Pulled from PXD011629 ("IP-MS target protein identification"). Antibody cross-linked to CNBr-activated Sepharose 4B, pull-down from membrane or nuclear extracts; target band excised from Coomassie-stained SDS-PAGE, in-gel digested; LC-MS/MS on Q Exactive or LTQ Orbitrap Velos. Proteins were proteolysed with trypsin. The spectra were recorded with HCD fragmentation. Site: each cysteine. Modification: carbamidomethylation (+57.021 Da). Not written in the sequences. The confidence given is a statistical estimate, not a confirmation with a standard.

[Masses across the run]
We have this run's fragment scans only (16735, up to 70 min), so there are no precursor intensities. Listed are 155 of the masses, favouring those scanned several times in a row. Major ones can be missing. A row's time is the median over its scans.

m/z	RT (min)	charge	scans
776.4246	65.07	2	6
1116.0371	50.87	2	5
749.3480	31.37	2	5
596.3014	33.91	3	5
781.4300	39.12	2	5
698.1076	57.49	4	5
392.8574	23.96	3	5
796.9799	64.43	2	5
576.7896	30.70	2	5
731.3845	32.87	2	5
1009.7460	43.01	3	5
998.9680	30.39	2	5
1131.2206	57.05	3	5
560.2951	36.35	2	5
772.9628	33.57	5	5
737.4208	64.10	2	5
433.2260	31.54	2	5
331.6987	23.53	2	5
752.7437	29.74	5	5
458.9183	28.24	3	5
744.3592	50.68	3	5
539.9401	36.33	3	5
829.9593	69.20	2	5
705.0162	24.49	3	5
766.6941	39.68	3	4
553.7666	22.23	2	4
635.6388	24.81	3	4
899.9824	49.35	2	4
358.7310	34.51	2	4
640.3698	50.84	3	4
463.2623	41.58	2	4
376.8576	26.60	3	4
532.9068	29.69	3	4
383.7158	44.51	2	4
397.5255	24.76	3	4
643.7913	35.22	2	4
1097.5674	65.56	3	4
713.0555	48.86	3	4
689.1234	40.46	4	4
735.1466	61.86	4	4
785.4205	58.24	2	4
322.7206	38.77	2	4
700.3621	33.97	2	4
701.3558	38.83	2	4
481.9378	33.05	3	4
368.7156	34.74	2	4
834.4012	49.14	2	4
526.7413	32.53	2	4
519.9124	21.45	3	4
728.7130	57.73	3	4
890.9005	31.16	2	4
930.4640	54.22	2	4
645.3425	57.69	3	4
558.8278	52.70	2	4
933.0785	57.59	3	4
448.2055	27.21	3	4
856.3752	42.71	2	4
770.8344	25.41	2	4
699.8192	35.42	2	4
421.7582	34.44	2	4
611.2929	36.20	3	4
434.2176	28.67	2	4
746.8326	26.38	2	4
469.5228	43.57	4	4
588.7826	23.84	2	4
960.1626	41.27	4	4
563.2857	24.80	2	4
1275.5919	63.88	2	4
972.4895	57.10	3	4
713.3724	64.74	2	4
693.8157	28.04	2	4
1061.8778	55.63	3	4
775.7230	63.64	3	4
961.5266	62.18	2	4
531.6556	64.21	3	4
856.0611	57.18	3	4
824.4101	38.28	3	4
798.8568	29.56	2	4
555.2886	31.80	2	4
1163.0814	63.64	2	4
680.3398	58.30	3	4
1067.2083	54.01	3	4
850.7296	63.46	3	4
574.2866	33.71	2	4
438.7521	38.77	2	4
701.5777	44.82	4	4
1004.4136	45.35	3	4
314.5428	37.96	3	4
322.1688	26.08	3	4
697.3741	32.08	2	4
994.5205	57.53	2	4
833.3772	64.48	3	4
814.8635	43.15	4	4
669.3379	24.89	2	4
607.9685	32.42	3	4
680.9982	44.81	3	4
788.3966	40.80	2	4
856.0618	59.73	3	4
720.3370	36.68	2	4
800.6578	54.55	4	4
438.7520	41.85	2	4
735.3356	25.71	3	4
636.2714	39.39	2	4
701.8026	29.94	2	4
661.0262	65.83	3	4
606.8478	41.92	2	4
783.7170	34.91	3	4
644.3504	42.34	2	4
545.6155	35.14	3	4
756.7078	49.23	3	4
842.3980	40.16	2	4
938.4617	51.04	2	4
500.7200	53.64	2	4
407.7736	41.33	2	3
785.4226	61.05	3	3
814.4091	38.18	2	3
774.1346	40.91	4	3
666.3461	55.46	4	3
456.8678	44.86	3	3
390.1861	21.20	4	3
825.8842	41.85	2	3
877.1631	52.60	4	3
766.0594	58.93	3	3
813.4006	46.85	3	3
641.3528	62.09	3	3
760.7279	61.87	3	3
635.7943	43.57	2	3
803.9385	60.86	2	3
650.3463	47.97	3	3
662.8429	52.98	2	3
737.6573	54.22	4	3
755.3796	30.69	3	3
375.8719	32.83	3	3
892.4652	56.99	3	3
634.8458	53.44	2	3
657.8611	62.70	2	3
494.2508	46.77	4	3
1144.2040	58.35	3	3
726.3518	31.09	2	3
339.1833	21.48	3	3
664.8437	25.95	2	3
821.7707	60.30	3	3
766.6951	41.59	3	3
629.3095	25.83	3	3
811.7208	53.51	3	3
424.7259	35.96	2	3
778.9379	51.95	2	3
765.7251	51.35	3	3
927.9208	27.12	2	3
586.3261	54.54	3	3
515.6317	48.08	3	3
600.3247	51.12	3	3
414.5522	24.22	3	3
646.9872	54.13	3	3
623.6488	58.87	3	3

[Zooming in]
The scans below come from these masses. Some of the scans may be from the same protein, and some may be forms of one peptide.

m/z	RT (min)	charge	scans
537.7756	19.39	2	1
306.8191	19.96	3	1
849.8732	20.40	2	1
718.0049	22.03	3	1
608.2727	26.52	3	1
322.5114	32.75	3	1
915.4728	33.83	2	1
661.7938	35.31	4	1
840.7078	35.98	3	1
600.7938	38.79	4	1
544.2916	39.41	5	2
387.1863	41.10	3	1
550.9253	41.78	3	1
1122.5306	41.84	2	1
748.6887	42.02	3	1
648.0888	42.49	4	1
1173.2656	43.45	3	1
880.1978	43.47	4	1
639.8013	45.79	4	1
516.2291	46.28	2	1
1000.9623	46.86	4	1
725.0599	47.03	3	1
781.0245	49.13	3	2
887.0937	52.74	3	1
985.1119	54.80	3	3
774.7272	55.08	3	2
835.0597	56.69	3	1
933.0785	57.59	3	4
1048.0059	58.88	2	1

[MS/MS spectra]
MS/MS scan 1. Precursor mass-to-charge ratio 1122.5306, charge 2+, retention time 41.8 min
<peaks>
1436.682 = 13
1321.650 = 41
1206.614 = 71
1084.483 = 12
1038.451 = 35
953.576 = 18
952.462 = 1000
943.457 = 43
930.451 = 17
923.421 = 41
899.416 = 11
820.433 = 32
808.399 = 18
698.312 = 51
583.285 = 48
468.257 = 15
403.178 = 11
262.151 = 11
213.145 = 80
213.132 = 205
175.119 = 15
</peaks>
Peak identities: 175.119 = y1; 262.151 = y2; 820.433 = y7; 1206.614 = y11; 1321.650 = y12; 952.462 = y17++; 808.399 = b8; 923.421 = b9; 1038.451 = b10; 943.457 = y17-H2O++; 468.257 = internal-DPRV; 583.285 = internal-PRVDD; 698.312 = internal-PRVDDD
Peptide candidates:
1) GAPDPRVDDDSLGEFPVTNSR, 90%
From: Zinc finger protein ubi-d4 (DPF2, Q92785, Homo sapiens)

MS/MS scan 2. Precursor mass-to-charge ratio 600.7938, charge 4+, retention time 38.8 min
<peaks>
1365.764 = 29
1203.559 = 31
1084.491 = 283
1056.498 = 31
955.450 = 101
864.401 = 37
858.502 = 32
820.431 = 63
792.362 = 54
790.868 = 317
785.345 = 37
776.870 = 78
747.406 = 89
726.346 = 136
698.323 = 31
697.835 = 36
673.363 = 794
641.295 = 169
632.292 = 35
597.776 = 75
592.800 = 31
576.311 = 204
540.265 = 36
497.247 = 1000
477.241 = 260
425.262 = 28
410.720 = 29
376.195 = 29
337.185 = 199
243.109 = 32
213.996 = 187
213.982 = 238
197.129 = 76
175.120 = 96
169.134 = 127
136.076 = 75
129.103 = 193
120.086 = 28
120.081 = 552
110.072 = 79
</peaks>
Peak identities: 175.120 = y1; 376.195 = y3; 477.241 = y4; 576.311 = y5; 673.363 = y6; 337.185 = y6++; 820.431 = y7; 410.720 = y7++; 497.247 = b5; 540.265 = b10++; 597.776 = b11++; 641.295 = b12++; 697.835 = b13++; 726.346 = b14++; 790.868 = b15++; 864.401 = b16++; 632.292 = b12-H2O++; 169.134 = internal-PV-CO; 197.129 = internal-PV; 120.081 = Imm-F
Peptide candidates:
1) RGAPDPRVDDDSLGEFPVTNSR, 99%
From: Zinc finger protein ubi-d4 (DPF2, Q92785, Homo sapiens)

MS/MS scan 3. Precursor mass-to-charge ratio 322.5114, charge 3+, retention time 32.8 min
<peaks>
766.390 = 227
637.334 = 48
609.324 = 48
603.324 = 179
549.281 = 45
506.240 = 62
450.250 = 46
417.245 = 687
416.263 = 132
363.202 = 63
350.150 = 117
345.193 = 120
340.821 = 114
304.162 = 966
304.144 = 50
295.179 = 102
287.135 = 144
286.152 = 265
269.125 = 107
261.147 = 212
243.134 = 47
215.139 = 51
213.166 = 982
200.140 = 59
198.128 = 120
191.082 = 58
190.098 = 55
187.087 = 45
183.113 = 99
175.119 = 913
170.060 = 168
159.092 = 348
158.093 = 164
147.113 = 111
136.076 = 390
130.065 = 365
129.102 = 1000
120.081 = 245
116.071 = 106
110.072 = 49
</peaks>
Peak identities: 175.119 = y1; 304.162 = y2; 417.245 = y3; 603.324 = y4; 766.390 = y5; 200.140 = b2; 363.202 = b3; 549.281 = b4; 158.093 = y1-NH3; 286.152 = y2-H2O; 287.135 = y2-NH3; 183.113 = b2-NH3; 345.193 = b3-H2O; 215.139 = internal-LE-CO; 243.134 = internal-LE; 350.150 = internal-YW; 136.076 = Imm-Y; 159.092 = Imm-W
Peptide candidates:
1) AKYWLER, 99%
From: E3 SUMO-protein ligase RanBP2 (RANBP2, P49792, Homo sapiens)

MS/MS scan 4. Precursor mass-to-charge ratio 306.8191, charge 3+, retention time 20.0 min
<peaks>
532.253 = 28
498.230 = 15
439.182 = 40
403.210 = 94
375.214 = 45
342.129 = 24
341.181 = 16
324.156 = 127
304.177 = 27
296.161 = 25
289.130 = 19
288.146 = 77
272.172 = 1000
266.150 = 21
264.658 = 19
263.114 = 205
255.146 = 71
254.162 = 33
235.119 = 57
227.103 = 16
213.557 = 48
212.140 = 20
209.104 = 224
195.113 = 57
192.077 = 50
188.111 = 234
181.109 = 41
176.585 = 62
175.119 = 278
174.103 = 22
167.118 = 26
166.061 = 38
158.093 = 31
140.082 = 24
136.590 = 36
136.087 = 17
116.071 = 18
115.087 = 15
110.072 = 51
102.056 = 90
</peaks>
Peak identities: 175.119 = y1; 272.172 = y2; 136.590 = y2++; 209.104 = b2; 403.210 = b4; 532.253 = b5; 158.093 = y1-NH3; 254.162 = y2-H2O; 255.146 = y2-NH3; 498.230 = y4-H2O; 288.146 = b3-H2O; 181.109 = a2; 375.214 = a4; 167.118 = internal-PP-CO; 195.113 = internal-PP; 227.103 = internal-PE; 235.119 = internal-HP; 324.156 = internal-PPE; 342.129 = internal-PED; 439.182 = internal-PPED; 102.056 = Imm-E; 110.072 = Imm-H
Peptide candidates:
1) AHPPEDPR, 99%
From: Zinc finger protein ubi-d4 (DPF2, Q92785, Homo sapiens)

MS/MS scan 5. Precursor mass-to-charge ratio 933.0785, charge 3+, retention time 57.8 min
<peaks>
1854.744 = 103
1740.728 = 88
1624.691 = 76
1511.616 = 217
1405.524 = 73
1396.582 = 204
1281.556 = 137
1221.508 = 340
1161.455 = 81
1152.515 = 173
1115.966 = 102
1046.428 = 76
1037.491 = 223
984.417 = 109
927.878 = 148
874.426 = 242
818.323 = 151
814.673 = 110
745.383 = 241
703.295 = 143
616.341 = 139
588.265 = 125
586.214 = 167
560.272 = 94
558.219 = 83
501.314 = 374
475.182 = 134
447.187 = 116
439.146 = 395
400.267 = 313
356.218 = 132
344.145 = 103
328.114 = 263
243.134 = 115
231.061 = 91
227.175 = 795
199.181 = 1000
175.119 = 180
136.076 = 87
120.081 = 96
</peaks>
Peak identities: 175.119 = y1; 400.267 = y3; 501.314 = y4; 616.341 = y5; 745.383 = y6; 874.426 = y7; 1037.491 = y8; 1152.515 = y9; 1281.556 = y10; 1396.582 = y11; 1511.616 = y12; 1624.691 = y13; 1854.744 = y15; 927.878 = y15++; 984.417 = y16++; 1221.508 = y20++; 814.673 = y20+++; 227.175 = b2; 356.218 = b3; 199.181 = a2; 231.061 = internal-DD; 243.134 = internal-LE; 328.114 = internal-PDD; 344.145 = internal-LDD; 475.182 = internal-PDDF; 588.265 = internal-PDDFL; 703.295 = internal-PDDFLD; 120.081 = Imm-F; 136.076 = Imm-Y
Peptide candidates:
1) ILEPDDFLDDLDDEDYEEDTPKR, 99%
From: Zinc finger protein ubi-d4 (DPF2, Q92785, Homo sapiens)

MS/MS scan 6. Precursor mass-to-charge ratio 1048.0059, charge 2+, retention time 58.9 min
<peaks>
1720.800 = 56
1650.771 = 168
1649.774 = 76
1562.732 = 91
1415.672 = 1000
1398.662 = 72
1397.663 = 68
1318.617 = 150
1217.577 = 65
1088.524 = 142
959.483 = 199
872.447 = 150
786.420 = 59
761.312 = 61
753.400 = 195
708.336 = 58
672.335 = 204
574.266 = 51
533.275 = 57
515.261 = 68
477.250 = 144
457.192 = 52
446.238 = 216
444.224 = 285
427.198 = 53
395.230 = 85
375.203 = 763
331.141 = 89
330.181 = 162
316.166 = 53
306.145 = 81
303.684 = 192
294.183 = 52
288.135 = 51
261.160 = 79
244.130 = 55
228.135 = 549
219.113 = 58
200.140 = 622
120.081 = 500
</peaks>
Peak identities: 294.183 = y2; 395.230 = y3; 672.335 = y5; 872.447 = y7; 959.483 = y8; 1088.524 = y9; 1217.577 = y10; 1318.617 = y11; 1415.672 = y12; 708.336 = y12++; 1562.732 = y13; 1649.774 = y14; 1720.800 = y15; 228.135 = b2; 375.203 = b3; 446.238 = b4; 533.275 = b5; 1397.663 = y12-H2O; 1398.662 = y12-NH3; 515.261 = b5-H2O; 200.140 = a2; 219.113 = internal-FA; 261.160 = internal-LF; 288.135 = internal-FAS-H2O; 306.145 = internal-FAS; 457.192 = internal-PTEE; 120.081 = Imm-F
Peptide candidates:
1) NLFASFPTEESSINYTFK, 99%
From: E3 SUMO-protein ligase RanBP2 (RANBP2, P49792, Homo sapiens)

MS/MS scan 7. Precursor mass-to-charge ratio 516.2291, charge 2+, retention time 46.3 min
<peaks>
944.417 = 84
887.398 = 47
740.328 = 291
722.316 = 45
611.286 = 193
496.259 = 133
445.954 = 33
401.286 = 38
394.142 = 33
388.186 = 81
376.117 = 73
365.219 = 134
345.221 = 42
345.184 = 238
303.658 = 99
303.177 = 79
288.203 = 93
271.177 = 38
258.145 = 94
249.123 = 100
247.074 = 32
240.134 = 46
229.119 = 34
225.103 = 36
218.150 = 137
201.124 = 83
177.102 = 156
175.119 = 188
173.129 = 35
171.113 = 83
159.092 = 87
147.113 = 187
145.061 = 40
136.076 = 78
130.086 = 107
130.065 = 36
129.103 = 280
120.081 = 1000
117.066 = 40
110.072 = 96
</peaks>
Peak identities: 147.113 = y1; 218.150 = y2; 365.219 = y3; 496.259 = y4; 611.286 = y5; 740.328 = y6; 887.398 = y7; 944.417 = y8; 145.061 = b2; 129.103 = y1-H2O; 130.086 = y1-NH3; 201.124 = y2-NH3; 722.316 = y6-H2O; 117.066 = a2; 247.074 = internal-DM; 376.117 = internal-EDM; 394.142 = internal-DMF; 120.081 = Imm-F
Peptide candidates:
1) SGFEDMFAK, 99%
From: E3 SUMO-protein ligase RanBP2 (RANBP2, P49792, Homo sapiens)

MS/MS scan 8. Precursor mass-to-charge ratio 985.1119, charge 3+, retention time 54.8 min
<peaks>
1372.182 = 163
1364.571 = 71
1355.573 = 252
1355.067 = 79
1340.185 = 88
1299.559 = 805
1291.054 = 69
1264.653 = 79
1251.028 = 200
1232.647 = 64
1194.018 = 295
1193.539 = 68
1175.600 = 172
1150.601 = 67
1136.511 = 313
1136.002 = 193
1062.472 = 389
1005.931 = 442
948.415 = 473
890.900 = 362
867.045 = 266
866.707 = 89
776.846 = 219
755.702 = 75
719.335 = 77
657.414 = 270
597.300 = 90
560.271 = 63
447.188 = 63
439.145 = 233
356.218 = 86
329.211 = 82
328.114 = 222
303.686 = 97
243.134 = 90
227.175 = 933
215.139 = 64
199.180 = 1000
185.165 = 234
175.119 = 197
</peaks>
Against scan 5, this peptide measures about 156.10 Da heavier. Recurring here: scan 5's b2, b3 and y1. Moved by the same mass, divided by the ion's charge: that scan's y4 to 657.414 (y5 here), y15++ to 1005.931 (y16++ here), y16++ to 1062.472 (y17++ here), y20++ to 1299.559 (y21++ here), y20+++ to 866.707 (y21+++ here).
Peak identities: 175.119 = y1; 657.414 = y5; 329.211 = y5++; 597.300 = y9++; 719.335 = y11++; 776.846 = y12++; 890.900 = y14++; 948.415 = y15++; 1005.931 = y16++; 1062.472 = y17++; 1136.002 = y18++; 1251.028 = y20++; 1299.559 = y21++; 866.707 = y21+++; 227.175 = b2; 356.218 = b3; 1291.054 = y21-NH3++; 1355.067 = y22-H2O++; 1355.573 = y22-NH3++; 199.180 = a2; 215.139 = internal-LE-CO; 243.134 = internal-LE; 328.114 = internal-PDD; 867.045 = y21+++ iso1; 1136.511 = y18++ iso1
Peptide candidates:
1) ILEPDDFLDDLDDEDYEEDTPKRR, 99%
From: Zinc finger protein ubi-d4 (DPF2, Q92785, Homo sapiens)

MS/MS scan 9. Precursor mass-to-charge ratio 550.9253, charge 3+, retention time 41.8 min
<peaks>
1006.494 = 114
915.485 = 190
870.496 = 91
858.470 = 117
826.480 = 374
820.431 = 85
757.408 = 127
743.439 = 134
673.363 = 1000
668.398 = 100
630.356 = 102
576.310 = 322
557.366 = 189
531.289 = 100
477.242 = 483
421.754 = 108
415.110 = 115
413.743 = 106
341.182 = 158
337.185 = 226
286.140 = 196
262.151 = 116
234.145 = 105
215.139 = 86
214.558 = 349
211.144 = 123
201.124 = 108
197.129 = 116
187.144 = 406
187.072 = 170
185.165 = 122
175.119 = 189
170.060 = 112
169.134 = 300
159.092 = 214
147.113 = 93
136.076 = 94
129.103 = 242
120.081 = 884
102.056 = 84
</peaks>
Relative to scan 1, this peptide measures about 593.29 Da lighter. The peaks in common include that scan's y1, y2 and y7.
Peak identities: 175.119 = y1; 262.151 = y2; 477.242 = y4; 576.310 = y5; 673.363 = y6; 337.185 = y6++; 820.431 = y7; 1006.494 = y9; 169.134 = internal-PV-CO; 187.072 = internal-GE; 197.129 = internal-PV; 201.124 = internal-SL; 102.056 = Imm-E; 120.081 = Imm-F
Peptide candidates:
1) VDDDSLGEFPVTNSR, 99%
From: Zinc finger protein ubi-d4 (DPF2, Q92785, Homo sapiens)

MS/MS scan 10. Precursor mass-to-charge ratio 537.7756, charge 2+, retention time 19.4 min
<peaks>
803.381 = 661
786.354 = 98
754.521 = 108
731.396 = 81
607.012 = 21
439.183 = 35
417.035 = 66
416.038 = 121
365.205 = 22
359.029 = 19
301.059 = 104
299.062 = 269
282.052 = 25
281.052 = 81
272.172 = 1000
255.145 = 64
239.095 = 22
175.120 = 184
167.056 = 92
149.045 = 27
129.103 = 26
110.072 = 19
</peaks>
Relative to scan 4, this peptide measures about 156.10 Da heavier. Shared peaks include scan 4's y1 and y2. Shifted by that mass: scan 4's b2 to 365.205 (b3 here).
Peak identities: 175.120 = y1; 272.172 = y2; 365.205 = b3; 803.381 = b7; 255.145 = y2-NH3; 786.354 = b7-NH3; 439.183 = internal-PPED; 110.072 = Imm-H
Peptide candidates:
1) RAHPPEDPR, 90%
From: Zinc finger protein ubi-d4 (DPF2, Q92785, Homo sapiens)

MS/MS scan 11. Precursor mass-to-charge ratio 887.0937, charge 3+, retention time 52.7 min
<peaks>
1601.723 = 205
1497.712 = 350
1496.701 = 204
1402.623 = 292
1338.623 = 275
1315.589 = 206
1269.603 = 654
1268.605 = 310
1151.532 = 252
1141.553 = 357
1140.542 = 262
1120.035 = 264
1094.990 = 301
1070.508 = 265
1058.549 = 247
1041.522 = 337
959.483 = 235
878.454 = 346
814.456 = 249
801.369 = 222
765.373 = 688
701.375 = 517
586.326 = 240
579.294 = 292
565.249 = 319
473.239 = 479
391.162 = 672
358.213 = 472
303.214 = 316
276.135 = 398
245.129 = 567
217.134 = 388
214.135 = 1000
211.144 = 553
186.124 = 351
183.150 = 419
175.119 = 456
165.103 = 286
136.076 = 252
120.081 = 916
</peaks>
Peak identities: 175.119 = y1; 303.214 = y2; 579.294 = y4; 765.373 = y5; 878.454 = y6; 1041.522 = y7; 1315.589 = y9; 1402.623 = y10; 1601.723 = y12; 801.369 = y12++; 1094.990 = y18++; 1151.532 = y19++; 211.144 = b2; 358.213 = b3; 586.326 = b5; 959.483 = b9; 1058.549 = b10; 701.375 = y5-CH4SO; 814.456 = y6-CH4SO; 1338.623 = y10-CH4SO; 183.150 = a2; 217.134 = internal-PF-CO; 245.129 = internal-PF; 473.239 = internal-PFLD; 120.081 = Imm-F; 136.076 = Imm-Y
Peptide candidates:
1) LPFLDSQTGVAQSNCYIWM(ox)EKR, 99%
From: Zinc finger protein ubi-d4 (DPF2, Q92785, Homo sapiens)

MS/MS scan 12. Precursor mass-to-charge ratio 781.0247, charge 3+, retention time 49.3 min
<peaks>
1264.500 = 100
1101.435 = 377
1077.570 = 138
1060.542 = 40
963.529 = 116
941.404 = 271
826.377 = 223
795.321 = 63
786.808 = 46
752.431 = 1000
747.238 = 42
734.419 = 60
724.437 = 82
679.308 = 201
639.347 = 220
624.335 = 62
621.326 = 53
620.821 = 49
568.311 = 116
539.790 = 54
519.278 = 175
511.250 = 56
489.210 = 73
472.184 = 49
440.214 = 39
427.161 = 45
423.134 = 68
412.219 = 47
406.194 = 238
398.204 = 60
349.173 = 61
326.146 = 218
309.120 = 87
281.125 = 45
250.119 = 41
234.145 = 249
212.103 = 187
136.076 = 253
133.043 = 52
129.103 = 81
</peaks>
Peak identities: 234.145 = y2; 349.173 = y3; 406.194 = y4; 519.278 = y5; 679.308 = y6; 826.377 = y7; 941.404 = y8; 1101.435 = y9; 1264.500 = y10; 795.321 = y13++; 398.204 = b4; 568.311 = b6; 639.347 = b7; 752.431 = b8; 963.529 = b10; 1077.570 = b11; 620.821 = b12++; 129.103 = y1-H2O; 786.808 = y13-NH3++; 734.419 = b8-H2O; 1060.542 = b11-NH3; 724.437 = a8; 212.103 = internal-PN; 326.146 = internal-PNN; 423.134 = internal-CDF; 489.210 = internal-PNNY; 133.043 = Imm-C(cam); 136.076 = Imm-Y; 621.326 = b12++ iso1
Peptide candidates:
1) KGPDGLALPNNYCDFCLGDSK, 99%
From: Zinc finger protein ubi-d4 (DPF2, Q92785, Homo sapiens)

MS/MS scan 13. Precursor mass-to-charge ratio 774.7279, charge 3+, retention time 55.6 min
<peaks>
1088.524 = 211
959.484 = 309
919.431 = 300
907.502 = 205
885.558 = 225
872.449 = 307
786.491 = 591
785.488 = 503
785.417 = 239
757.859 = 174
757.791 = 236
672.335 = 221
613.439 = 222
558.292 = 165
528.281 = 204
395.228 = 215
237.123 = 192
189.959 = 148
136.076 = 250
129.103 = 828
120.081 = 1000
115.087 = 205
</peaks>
Relative to scan 6, this peptide measures about 227.16 Da heavier. The peaks in common include scan 6's y3, y5, y7, y8 and y9.
Peak identities: 395.228 = y3; 558.292 = y4; 672.335 = y5; 785.417 = y6; 872.449 = y7; 959.484 = y8; 1088.524 = y9; 907.502 = b8; 129.103 = y1-H2O; 120.081 = Imm-F; 136.076 = Imm-Y
Peptide candidates:
1) VKNLFASFPTEESSINYTFK, 90%
From: E3 SUMO-protein ligase RanBP2 (RANBP2, P49792, Homo sapiens)

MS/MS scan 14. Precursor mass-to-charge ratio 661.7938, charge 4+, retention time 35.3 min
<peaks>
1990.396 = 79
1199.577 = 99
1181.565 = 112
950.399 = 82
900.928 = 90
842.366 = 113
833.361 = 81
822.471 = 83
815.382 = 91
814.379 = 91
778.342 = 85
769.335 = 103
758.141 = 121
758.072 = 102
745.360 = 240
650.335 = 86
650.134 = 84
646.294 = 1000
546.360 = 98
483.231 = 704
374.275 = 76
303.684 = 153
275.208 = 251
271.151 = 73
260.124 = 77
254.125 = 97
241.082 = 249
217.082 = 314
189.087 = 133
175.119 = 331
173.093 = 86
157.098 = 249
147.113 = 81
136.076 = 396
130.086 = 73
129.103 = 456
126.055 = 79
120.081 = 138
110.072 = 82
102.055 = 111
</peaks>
Peak identities: 147.113 = y1; 275.208 = y2; 374.275 = y3; 546.360 = y5; 822.471 = y7; 1181.565 = y10; 842.366 = y14++; 950.399 = y16++; 271.151 = b2; 483.231 = b4; 646.294 = b5; 745.360 = b6; 833.361 = b21+++; 129.103 = y1-H2O; 130.086 = y1-NH3; 769.335 = y13-NH3++; 254.125 = b2-NH3; 814.379 = b7-H2O; 173.093 = internal-TA; 189.087 = internal-SE-CO; 217.082 = internal-SE; 102.055 = Imm-E; 120.081 = Imm-F; 136.076 = Imm-Y; 815.382 = b7-H2O iso1
Peptide candidates:
1) NRPDYVSEEEEDDEDFETAVKK, 99%
From: E3 SUMO-protein ligase RanBP2 (RANBP2, P49792, Homo sapiens)

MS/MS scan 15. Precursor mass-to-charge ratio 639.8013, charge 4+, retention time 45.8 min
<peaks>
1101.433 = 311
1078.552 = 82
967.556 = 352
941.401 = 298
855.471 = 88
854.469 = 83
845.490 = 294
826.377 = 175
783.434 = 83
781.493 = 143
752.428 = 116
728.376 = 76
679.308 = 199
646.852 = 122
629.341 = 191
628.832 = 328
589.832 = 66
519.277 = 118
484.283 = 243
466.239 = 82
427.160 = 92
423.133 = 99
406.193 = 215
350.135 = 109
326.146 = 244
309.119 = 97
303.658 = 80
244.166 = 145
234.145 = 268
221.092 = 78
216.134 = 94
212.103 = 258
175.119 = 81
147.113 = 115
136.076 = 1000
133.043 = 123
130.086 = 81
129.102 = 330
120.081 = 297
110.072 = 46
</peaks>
Relative to scan 12, the neutral mass is about 215.12 Da heavier. The peaks in common include scan 12's y2, y4, y5, y6, y7, y8 and y9. Moved by the same mass, divided by the ion's charge: scan 12's b6 to 783.434 (b8 here), b7 to 854.469 (b9 here), b8 to 967.556 (b10 here), b12++ to 728.376 (b14++ here).
Peak identities: 147.113 = y1; 234.145 = y2; 406.193 = y4; 519.277 = y5; 679.308 = y6; 826.377 = y7; 941.401 = y8; 1101.433 = y9; 216.134 = b2; 783.434 = b8; 854.469 = b9; 967.556 = b10; 484.283 = b10++; 589.832 = b12++; 646.852 = b13++; 728.376 = b14++; 129.102 = y1-H2O; 130.086 = y1-NH3; 212.103 = internal-PN; 326.146 = internal-PNN; 423.133 = internal-CDF; 120.081 = Imm-F; 133.043 = Imm-C(cam); 136.076 = Imm-Y; 855.471 = b9 iso1
Peptide candidates:
1) SKKGPDGLALPNNYCDFCLGDSK, 99%
From: Zinc finger protein ubi-d4 (DPF2, Q92785, Homo sapiens)

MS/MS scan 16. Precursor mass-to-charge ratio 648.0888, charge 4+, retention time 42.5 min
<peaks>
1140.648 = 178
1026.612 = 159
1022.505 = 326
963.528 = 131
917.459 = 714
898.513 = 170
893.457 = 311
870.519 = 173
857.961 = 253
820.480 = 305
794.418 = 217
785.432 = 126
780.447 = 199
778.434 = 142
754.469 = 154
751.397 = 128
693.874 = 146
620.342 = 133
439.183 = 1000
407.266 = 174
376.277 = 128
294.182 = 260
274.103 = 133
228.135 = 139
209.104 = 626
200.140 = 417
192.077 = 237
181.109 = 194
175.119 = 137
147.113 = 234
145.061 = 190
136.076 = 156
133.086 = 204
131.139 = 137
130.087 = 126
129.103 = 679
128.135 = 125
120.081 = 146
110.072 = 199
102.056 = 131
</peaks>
Peak identities: 147.113 = y1; 917.459 = y8; 794.418 = y21+++; 209.104 = b2; 129.103 = y1-H2O; 130.087 = y1-NH3; 1140.648 = y10-H2O; 963.528 = y17-NH3++; 181.109 = a2; 439.183 = internal-PPED; 102.056 = Imm-E; 110.072 = Imm-H; 120.081 = Imm-F
Peptide candidates:
1) AHPPEDPRLSFPSIKPDTDQTLK, 60%
From: Zinc finger protein ubi-d4 (DPF2, Q92785, Homo sapiens), if the peptide is right

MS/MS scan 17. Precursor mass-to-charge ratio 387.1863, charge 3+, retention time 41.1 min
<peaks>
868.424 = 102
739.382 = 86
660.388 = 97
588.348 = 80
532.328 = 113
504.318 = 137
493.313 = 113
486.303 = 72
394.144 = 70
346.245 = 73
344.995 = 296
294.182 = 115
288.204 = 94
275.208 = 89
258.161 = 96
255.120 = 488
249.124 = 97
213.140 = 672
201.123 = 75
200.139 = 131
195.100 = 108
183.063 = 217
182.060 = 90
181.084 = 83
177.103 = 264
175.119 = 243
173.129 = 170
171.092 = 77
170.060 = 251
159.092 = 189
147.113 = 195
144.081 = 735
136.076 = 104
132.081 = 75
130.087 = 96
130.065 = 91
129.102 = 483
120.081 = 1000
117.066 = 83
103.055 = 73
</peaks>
Compared with scan 7, this peptide measures about 128.09 Da heavier. Shared peaks include scan 7's y1. Shifted by that mass: scan 7's y2 to 346.245 (y3 here), y3 to 493.313 (y4 here), y5 to 739.382 (y6 here), y6 to 868.424 (y7 here).
Peak identities: 147.113 = y1; 275.208 = y2; 346.245 = y3; 493.313 = y4; 739.382 = y6; 868.424 = y7; 129.102 = y1-H2O; 130.087 = y1-NH3; 117.066 = a2; 394.144 = internal-DMF; 120.081 = Imm-F
Peptide candidates:
1) SGFEDMFAKK, 99%
From: E3 SUMO-protein ligase RanBP2 (RANBP2, P49792, Homo sapiens)

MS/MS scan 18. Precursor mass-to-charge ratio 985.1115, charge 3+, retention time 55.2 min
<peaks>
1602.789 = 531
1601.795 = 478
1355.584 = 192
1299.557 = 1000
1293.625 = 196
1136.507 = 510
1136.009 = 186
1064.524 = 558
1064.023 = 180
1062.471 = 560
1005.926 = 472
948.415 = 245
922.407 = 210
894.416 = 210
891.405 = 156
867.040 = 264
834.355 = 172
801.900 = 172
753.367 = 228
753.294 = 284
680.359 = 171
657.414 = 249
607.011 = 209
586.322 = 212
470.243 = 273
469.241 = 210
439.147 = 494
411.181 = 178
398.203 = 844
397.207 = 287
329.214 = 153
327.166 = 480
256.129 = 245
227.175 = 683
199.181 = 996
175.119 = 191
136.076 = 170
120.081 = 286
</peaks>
Same precursor as scan 8 and at about the same time. Shared peaks include scan 8's y1, y5, y5++, y15++, y16++, y17++, y18++ and y21++.
Peak identities: 175.119 = y1; 657.414 = y5; 329.214 = y5++; 834.355 = y13++; 948.415 = y15++; 1005.926 = y16++; 1062.471 = y17++; 1136.009 = y18++; 1299.557 = y21++; 227.175 = b2; 199.181 = a2; 120.081 = Imm-F; 136.076 = Imm-Y
Peptide candidates:
1) ILEPDDFLDDLDDEDYEEDTPKRR, 90%
From: Zinc finger protein ubi-d4 (DPF2, Q92785, Homo sapiens)

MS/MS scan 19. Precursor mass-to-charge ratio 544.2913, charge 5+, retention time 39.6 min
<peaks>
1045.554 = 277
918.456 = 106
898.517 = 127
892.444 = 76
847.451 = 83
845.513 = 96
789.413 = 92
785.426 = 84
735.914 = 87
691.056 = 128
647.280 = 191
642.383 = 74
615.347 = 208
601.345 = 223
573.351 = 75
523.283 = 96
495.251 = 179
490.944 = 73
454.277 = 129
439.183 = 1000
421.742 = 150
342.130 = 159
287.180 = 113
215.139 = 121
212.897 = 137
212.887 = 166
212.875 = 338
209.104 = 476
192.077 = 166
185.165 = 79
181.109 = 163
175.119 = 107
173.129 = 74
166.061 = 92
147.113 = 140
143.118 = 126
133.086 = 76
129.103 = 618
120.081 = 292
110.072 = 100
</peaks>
Peak identities: 147.113 = y1; 1045.554 = y9; 523.283 = y9++; 735.914 = y13++; 490.944 = y13+++; 691.056 = y18+++; 209.104 = b2; 647.280 = b6; 129.103 = y1-H2O; 181.109 = a2; 342.130 = internal-PED; 439.183 = internal-PPED; 454.277 = internal-PRLS; 601.345 = internal-PRLSF; 110.072 = Imm-H; 120.081 = Imm-F
Peptide candidates:
1) AHPPEDPRLSFPSIKPDTDQTLKK, 60%
From: Zinc finger protein ubi-d4 (DPF2, Q92785, Homo sapiens), if the peptide is right

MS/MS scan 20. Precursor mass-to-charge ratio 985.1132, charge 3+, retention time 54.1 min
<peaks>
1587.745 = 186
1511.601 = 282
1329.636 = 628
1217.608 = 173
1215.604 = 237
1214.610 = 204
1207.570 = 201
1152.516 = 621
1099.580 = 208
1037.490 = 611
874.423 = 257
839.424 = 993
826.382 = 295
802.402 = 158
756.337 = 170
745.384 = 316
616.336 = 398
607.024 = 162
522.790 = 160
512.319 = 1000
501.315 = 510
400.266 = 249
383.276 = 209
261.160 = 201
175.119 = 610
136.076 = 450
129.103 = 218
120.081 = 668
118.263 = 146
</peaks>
Against scan 5, the neutral mass is about 156.10 Da heavier. Recurring here: that scan's y3, y4, y5, y6, y7, y8, y9 and y12. Shifted by that mass: scan 5's b2 to 383.276 (b3 here), b3 to 512.319 (b4 here).
Peak identities: 175.119 = y1; 400.266 = y3; 501.315 = y4; 616.336 = y5; 745.384 = y6; 874.423 = y7; 1037.490 = y8; 1152.516 = y9; 1511.601 = y12; 383.276 = b3; 512.319 = b4; 839.424 = b7; 1099.580 = b9; 1214.610 = b10; 1329.636 = b11; 261.160 = internal-FL; 120.081 = Imm-F; 136.076 = Imm-Y; 1215.604 = b10 iso1
Peptide candidates:
1) RILEPDDFLDDLDDEDYEEDTPKR, 99%
From: Zinc finger protein ubi-d4 (DPF2, Q92785, Homo sapiens)

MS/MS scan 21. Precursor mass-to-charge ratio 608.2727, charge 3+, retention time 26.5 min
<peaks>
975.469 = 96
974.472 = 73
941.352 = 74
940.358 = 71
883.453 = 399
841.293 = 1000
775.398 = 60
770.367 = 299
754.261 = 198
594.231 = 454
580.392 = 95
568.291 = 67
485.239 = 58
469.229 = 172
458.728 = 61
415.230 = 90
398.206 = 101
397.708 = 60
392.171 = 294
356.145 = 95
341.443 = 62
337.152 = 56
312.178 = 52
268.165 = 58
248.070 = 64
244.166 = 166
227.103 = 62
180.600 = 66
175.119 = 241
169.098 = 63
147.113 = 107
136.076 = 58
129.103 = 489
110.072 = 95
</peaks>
Peak identities: 175.119 = y1; 392.171 = y3; 594.231 = y5; 754.261 = y6; 841.293 = y7; 940.358 = y8; 415.230 = b4; 770.367 = b7; 883.453 = b8; 398.206 = b4-NH3; 227.103 = internal-PE; 248.070 = internal-SC; 356.145 = internal-PEE; 469.229 = internal-PEEL
Peptide candidates:
1) KTGQPEELVSCSDCGR, 99%
From: Zinc finger protein ubi-d4 (DPF2, Q92785, Homo sapiens)

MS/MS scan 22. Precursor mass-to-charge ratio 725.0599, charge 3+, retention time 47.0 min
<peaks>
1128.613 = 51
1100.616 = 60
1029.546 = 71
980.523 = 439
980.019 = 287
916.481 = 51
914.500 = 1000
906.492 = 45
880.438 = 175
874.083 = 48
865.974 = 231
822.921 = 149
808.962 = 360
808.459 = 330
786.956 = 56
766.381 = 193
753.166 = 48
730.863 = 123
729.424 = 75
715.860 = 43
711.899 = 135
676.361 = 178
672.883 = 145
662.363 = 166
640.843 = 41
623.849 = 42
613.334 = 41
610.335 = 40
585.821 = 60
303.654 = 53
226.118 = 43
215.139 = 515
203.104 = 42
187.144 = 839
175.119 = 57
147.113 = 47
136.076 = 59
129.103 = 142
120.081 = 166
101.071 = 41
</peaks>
Peak identities: 175.119 = y1; 672.883 = y12++; 729.424 = y13++; 808.459 = y15++; 865.974 = y16++; 914.500 = y17++; 980.019 = y18++; 215.139 = b2; 187.144 = a2; 203.104 = internal-TT; 101.071 = Imm-Q; 808.962 = y15++ iso1; 980.523 = y18++ iso1
Peptide candidates:
1) TIMPDGTIVTTVTTVQSRPR, 90%
From: Phospholipid transfer protein C2CD2L (C2CD2L, O14523, Homo sapiens)

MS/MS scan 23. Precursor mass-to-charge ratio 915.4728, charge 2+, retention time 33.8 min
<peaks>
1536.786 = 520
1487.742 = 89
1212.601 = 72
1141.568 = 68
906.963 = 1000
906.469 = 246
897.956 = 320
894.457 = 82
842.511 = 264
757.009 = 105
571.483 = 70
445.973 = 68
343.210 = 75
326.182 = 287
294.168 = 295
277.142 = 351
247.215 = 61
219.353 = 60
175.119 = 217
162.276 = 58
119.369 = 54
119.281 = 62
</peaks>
Peak identities: 175.119 = y1; 343.210 = y3; 1141.568 = y10; 1212.601 = y11; 1536.786 = y15; 294.168 = b2; 1487.742 = b14; 326.182 = y3-NH3; 277.142 = b2-NH3; 906.469 = parent-H2O++; 906.963 = parent-NH3++
Peptide candidates:
1) HRGPGLASGQLYSYPAR, 90%
From: Zinc finger protein ubi-d4 (DPF2, Q92785, Homo sapiens)

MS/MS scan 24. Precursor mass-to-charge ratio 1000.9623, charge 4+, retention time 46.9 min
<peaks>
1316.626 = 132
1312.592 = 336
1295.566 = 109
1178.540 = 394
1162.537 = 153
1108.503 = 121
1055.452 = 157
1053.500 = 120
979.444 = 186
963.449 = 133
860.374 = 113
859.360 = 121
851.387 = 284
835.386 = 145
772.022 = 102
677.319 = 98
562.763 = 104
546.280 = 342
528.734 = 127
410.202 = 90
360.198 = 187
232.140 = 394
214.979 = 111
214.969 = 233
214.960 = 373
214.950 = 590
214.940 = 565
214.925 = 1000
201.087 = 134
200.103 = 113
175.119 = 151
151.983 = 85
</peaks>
Peak identities: none
Peptide candidates: unknown

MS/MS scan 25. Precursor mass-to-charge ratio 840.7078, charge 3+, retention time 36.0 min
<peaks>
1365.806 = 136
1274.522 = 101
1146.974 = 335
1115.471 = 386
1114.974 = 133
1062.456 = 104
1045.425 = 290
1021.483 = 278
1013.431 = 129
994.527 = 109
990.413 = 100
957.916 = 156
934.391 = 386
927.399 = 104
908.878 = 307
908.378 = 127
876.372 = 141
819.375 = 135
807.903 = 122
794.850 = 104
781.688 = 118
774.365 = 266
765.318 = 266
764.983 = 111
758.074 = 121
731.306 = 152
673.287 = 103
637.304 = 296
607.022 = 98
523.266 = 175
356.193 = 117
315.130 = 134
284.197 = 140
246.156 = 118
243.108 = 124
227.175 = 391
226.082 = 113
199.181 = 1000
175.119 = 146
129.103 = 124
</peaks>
Peak identities: 175.119 = y1; 246.156 = y2; 523.266 = y4; 637.304 = y5; 774.365 = y6; 934.391 = y7; 1062.456 = y8; 908.378 = y14++; 1146.974 = y18++; 764.983 = y18+++; 227.175 = b2; 284.197 = b3; 1045.425 = y8-NH3; 1114.974 = y18-CH4SO++; 990.413 = b16-NH3++; 199.181 = a2; 315.130 = internal-GEQ; 765.318 = y18+++ iso1; 908.878 = y14++ iso1; 1115.471 = y18-CH4SO++ iso1
Peptide candidates:
1) LLGEQYYKDAM(ox)EQCHNYNAR at M+1, 99%
From: Zinc finger protein ubi-d4 (DPF2, Q92785, Homo sapiens)

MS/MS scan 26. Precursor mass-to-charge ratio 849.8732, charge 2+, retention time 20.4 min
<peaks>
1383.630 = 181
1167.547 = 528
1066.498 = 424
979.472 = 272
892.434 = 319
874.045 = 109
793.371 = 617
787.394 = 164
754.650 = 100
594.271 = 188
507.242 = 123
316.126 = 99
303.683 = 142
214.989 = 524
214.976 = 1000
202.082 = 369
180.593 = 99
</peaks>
Peak identities: 507.242 = y5; 594.271 = y6; 793.371 = y8; 892.434 = y9; 979.472 = y10; 1066.498 = y11; 1167.547 = y12; 1383.630 = y14; 202.082 = b2; 316.126 = b3
Peptide candidates:
1) SNNSETSSVAQSGSESK, 99%
From: E3 SUMO-protein ligase RanBP2 (RANBP2, P49792, Homo sapiens) (or a close relative)

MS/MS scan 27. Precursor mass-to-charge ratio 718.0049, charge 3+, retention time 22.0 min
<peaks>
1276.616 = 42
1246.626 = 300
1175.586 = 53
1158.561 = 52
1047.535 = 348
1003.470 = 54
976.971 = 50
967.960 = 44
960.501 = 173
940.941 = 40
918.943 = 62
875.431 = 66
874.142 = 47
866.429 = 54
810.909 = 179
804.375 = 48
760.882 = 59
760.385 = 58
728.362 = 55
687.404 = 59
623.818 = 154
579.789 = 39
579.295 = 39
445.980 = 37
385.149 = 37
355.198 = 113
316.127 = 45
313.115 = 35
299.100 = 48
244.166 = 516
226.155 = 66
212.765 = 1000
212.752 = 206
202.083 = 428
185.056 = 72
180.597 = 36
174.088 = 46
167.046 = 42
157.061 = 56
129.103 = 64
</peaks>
Relative to scan 26, this peptide measures about 453.26 Da heavier. The peaks in common include that scan's b2 and b3. Moved by the same mass: that scan's y5 to 960.501 (y9 here), y6 to 1047.535 (y10 here), y8 to 1246.626 (y12 here).
Peak identities: 244.166 = y2; 687.404 = y6; 960.501 = y9; 1047.535 = y10; 1175.586 = y11; 1246.626 = y12; 623.818 = y12++; 760.385 = y15++; 810.909 = y16++; 875.431 = y17++; 918.943 = y18++; 202.083 = b2; 316.127 = b3; 129.103 = y1-H2O; 226.155 = y2-H2O; 355.198 = y3-H2O; 1158.561 = y11-NH3; 579.295 = y11-H2O++; 579.789 = y11-NH3++; 866.429 = y17-H2O++; 185.056 = b2-NH3; 299.100 = b3-NH3; 385.149 = b4-H2O; 174.088 = a2; 760.882 = y15++ iso1
Peptide candidates:
1) SNNSETSSVAQSGSESKVEPK, 99%
From: E3 SUMO-protein ligase RanBP2 (RANBP2, P49792, Homo sapiens) (or a close relative)

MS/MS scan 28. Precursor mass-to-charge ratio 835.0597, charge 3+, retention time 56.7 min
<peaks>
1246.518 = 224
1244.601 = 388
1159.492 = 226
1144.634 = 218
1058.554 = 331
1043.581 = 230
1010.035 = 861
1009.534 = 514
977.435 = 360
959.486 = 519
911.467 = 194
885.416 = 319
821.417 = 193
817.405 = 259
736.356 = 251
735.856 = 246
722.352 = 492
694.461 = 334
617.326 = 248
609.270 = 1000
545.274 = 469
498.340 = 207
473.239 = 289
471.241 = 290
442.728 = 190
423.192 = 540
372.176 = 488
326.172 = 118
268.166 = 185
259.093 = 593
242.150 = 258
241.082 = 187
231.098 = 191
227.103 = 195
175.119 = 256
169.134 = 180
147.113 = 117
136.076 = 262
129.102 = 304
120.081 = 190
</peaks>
Against scan 11, this peptide measures about 156.10 Da lighter. The peaks in common include scan 11's b9 and b10. Moved by the same mass: scan 11's y2 to 147.113 (y1 here), y4 to 423.192 (y3 here), y5 to 609.270 (y4 here), y6 to 722.352 (y5 here), y7 to 885.416 (y6 here).
Peak identities: 147.113 = y1; 423.192 = y3; 609.270 = y4; 722.352 = y5; 885.416 = y6; 1159.492 = y8; 1246.518 = y9; 959.486 = b9; 1058.554 = b10; 129.102 = y1-H2O; 545.274 = y4-CH4SO; 821.417 = y6-CH4SO; 473.239 = internal-PFLD; 120.081 = Imm-F; 136.076 = Imm-Y
Peptide candidates:
1) LPFLDSQTGVAQSNCYIWM(ox)EK, 90%
From: Zinc finger protein ubi-d4 (DPF2, Q92785, Homo sapiens)

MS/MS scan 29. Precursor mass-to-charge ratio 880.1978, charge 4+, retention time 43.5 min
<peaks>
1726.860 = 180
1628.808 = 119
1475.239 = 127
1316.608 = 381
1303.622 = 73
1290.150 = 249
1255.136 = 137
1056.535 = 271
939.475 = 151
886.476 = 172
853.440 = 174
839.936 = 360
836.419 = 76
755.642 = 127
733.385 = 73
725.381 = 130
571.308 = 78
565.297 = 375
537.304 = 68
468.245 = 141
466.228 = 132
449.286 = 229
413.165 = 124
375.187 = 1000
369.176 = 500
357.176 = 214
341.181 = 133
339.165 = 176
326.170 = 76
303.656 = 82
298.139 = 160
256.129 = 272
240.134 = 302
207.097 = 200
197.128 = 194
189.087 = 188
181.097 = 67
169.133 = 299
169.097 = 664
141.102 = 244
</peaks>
Peak identities: 207.097 = y2; 375.187 = y4; 571.308 = y6; 939.475 = y10; 449.286 = b4; 886.476 = b8; 1316.608 = b12; 1726.860 = b16; 1056.535 = b19++; 1290.150 = b24++; 189.087 = y2-H2O; 357.176 = y4-H2O; 240.134 = internal-AAP; 256.129 = internal-PAS; 298.139 = internal-AEP; 326.170 = internal-EPV; 369.176 = internal-EAAP; 466.228 = internal-PAAEP; 468.245 = internal-PVEAA; 565.297 = internal-PVEAAP
Peptide candidates:
1) VLVHPPQDGEDEPTLVQKEPVEAAPAAEPVPAST, 90%
From: ATP-dependent Clp protease proteolytic subunit, mitochondrial (CLPP, Q16740, Homo sapiens)

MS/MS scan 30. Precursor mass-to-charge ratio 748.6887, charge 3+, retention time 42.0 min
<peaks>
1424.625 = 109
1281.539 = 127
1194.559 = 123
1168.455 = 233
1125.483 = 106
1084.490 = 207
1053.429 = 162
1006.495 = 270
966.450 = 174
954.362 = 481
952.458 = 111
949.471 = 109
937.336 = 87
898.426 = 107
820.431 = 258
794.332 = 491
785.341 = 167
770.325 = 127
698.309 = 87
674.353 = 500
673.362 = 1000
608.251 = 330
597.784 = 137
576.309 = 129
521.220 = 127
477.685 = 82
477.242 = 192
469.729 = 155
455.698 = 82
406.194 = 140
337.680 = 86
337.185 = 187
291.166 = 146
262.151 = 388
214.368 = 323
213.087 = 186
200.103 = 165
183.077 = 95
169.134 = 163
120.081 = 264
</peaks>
Same neutral mass as scan 1, at another charge and at about the same time. Recurring here: that scan's y2, y7 and y17++.
Peak identities: 262.151 = y2; 477.242 = y4; 576.309 = y5; 673.362 = y6; 337.185 = y6++; 820.431 = y7; 949.471 = y8; 1006.495 = y9; 952.458 = y17++; 1125.483 = b11; 1424.625 = b14; 698.309 = internal-PRVDDD; 120.081 = Imm-F
Peptide candidates:
1) GAPDPRVDDDSLGEFPVTNSR, 90%
From: Zinc finger protein ubi-d4 (DPF2, Q92785, Homo sapiens)
Probable co-eluting peptide: AQQM(ox)HTGPVLDVCWSDDGSK [z=3] - 200.103 = b2; 291.166 = y3; 406.194 = y4; 521.220 = y5; 608.251 = y6; 770.325 = b7; 794.332 = y7; 954.362 = y8; 966.450 = b9; 1053.429 = y9; 1168.455 = y10; 1194.559 = b11; 1281.539 = y11

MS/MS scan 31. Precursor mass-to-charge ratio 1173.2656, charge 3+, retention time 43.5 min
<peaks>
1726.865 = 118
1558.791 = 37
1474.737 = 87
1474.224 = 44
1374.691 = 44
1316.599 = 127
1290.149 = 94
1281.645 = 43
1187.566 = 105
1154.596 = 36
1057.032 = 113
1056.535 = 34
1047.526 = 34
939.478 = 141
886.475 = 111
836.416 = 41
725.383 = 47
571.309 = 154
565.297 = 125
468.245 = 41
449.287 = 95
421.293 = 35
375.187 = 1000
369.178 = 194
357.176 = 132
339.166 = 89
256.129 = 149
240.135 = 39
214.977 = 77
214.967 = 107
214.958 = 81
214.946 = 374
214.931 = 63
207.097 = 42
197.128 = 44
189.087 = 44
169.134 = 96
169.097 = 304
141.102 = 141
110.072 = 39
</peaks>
The same neutral mass as scan 29, at another charge and at about the same time. Shared peaks include that scan's b8, b16, b19++, b24++, y2, y4, y6 and y10.
Peak identities: 207.097 = y2; 375.187 = y4; 571.309 = y6; 939.478 = y10; 449.287 = b4; 886.475 = b8; 1187.566 = b11; 1726.865 = b16; 1056.535 = b19++; 1154.596 = b21++; 1290.149 = b24++; 189.087 = y2-H2O; 357.176 = y4-H2O; 1047.526 = b19-H2O++; 1281.645 = b24-NH3++; 421.293 = a4; 141.102 = internal-AP-CO; 169.097 = internal-AP; 169.134 = internal-PV-CO; 197.128 = internal-PV; 240.135 = internal-AAP; 256.129 = internal-PAS; 369.178 = internal-EAAP; 468.245 = internal-PVEAA; 565.297 = internal-PVEAAP; 110.072 = Imm-H
Peptide candidates:
1) VLVHPPQDGEDEPTLVQKEPVEAAPAAEPVPAST, 90%
From: ATP-dependent Clp protease proteolytic subunit, mitochondrial (CLPP, Q16740, Homo sapiens)

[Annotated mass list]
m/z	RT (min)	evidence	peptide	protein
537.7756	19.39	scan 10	RAHPPEDPR	DPF2
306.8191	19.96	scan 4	AHPPEDPR	DPF2
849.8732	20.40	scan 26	SNNSETSSVAQSGSESK	RANBP2 (or a close relative)
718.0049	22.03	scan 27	SNNSETSSVAQSGSESKVEPK	RANBP2 (or a close relative)
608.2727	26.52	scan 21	KTGQPEELVSCSDCGR	DPF2
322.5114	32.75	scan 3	AKYWLER	RANBP2
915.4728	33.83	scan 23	HRGPGLASGQLYSYPAR	DPF2
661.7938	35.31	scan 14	NRPDYVSEEEEDDEDFETAVKK	RANBP2
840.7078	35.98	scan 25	LLGEQYYKDAM(ox)EQCHNYNAR at M+1	DPF2
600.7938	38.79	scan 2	RGAPDPRVDDDSLGEFPVTNSR	DPF2
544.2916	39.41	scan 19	AHPPEDPRLSFPSIKPDTDQTLKK (uncertain)	DPF2, if the peptide is right
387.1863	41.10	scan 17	SGFEDMFAKK	RANBP2
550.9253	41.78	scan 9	VDDDSLGEFPVTNSR	DPF2
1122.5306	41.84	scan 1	GAPDPRVDDDSLGEFPVTNSR	DPF2
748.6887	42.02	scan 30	GAPDPRVDDDSLGEFPVTNSR	DPF2
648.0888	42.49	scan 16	AHPPEDPRLSFPSIKPDTDQTLK (uncertain)	DPF2, if the peptide is right
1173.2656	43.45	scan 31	VLVHPPQDGEDEPTLVQKEPVEAAPAAEPVPAST	CLPP
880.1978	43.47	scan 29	VLVHPPQDGEDEPTLVQKEPVEAAPAAEPVPAST	CLPP
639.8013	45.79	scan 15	SKKGPDGLALPNNYCDFCLGDSK	DPF2
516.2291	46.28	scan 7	SGFEDMFAK	RANBP2
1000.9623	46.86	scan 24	unlabelled	-
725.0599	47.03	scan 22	TIMPDGTIVTTVTTVQSRPR	C2CD2L
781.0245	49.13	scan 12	KGPDGLALPNNYCDFCLGDSK	DPF2
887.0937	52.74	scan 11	LPFLDSQTGVAQSNCYIWM(ox)EKR	DPF2
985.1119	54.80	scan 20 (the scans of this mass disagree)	RILEPDDFLDDLDDEDYEEDTPKR	DPF2
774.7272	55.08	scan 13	VKNLFASFPTEESSINYTFK	RANBP2
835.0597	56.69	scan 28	LPFLDSQTGVAQSNCYIWM(ox)EK	DPF2
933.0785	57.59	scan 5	ILEPDDFLDDLDDEDYEEDTPKR	DPF2
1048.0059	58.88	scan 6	NLFASFPTEESSINYTFK	RANBP2

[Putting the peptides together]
- Scans 1, 2, 4, 5, 8, 9, 10, 11, 12, 15, 18, 20, 21, 23, 25, 28 and 30: 15 peptides of Zinc finger protein ubi-d4 (DPF2, Q92785, Homo sapiens). These scans cover residues 11-30, 39-77, 84-92, 131-152, 156-180, 259-281 and 285-300 of its 391 residues. Scans 16 and 19 may belong here too.
- Scans 3, 6, 7, 13, 14, 17, 26 and 27: 8 peptides of E3 SUMO-protein ligase RanBP2 (RANBP2, P49792, Homo sapiens). These scans cover residues 114-120, 1534-1543, 2555-2575, 2593-2612 and 2662-2683 of its 3224 residues. 2 of the peptides could also come from a close relative.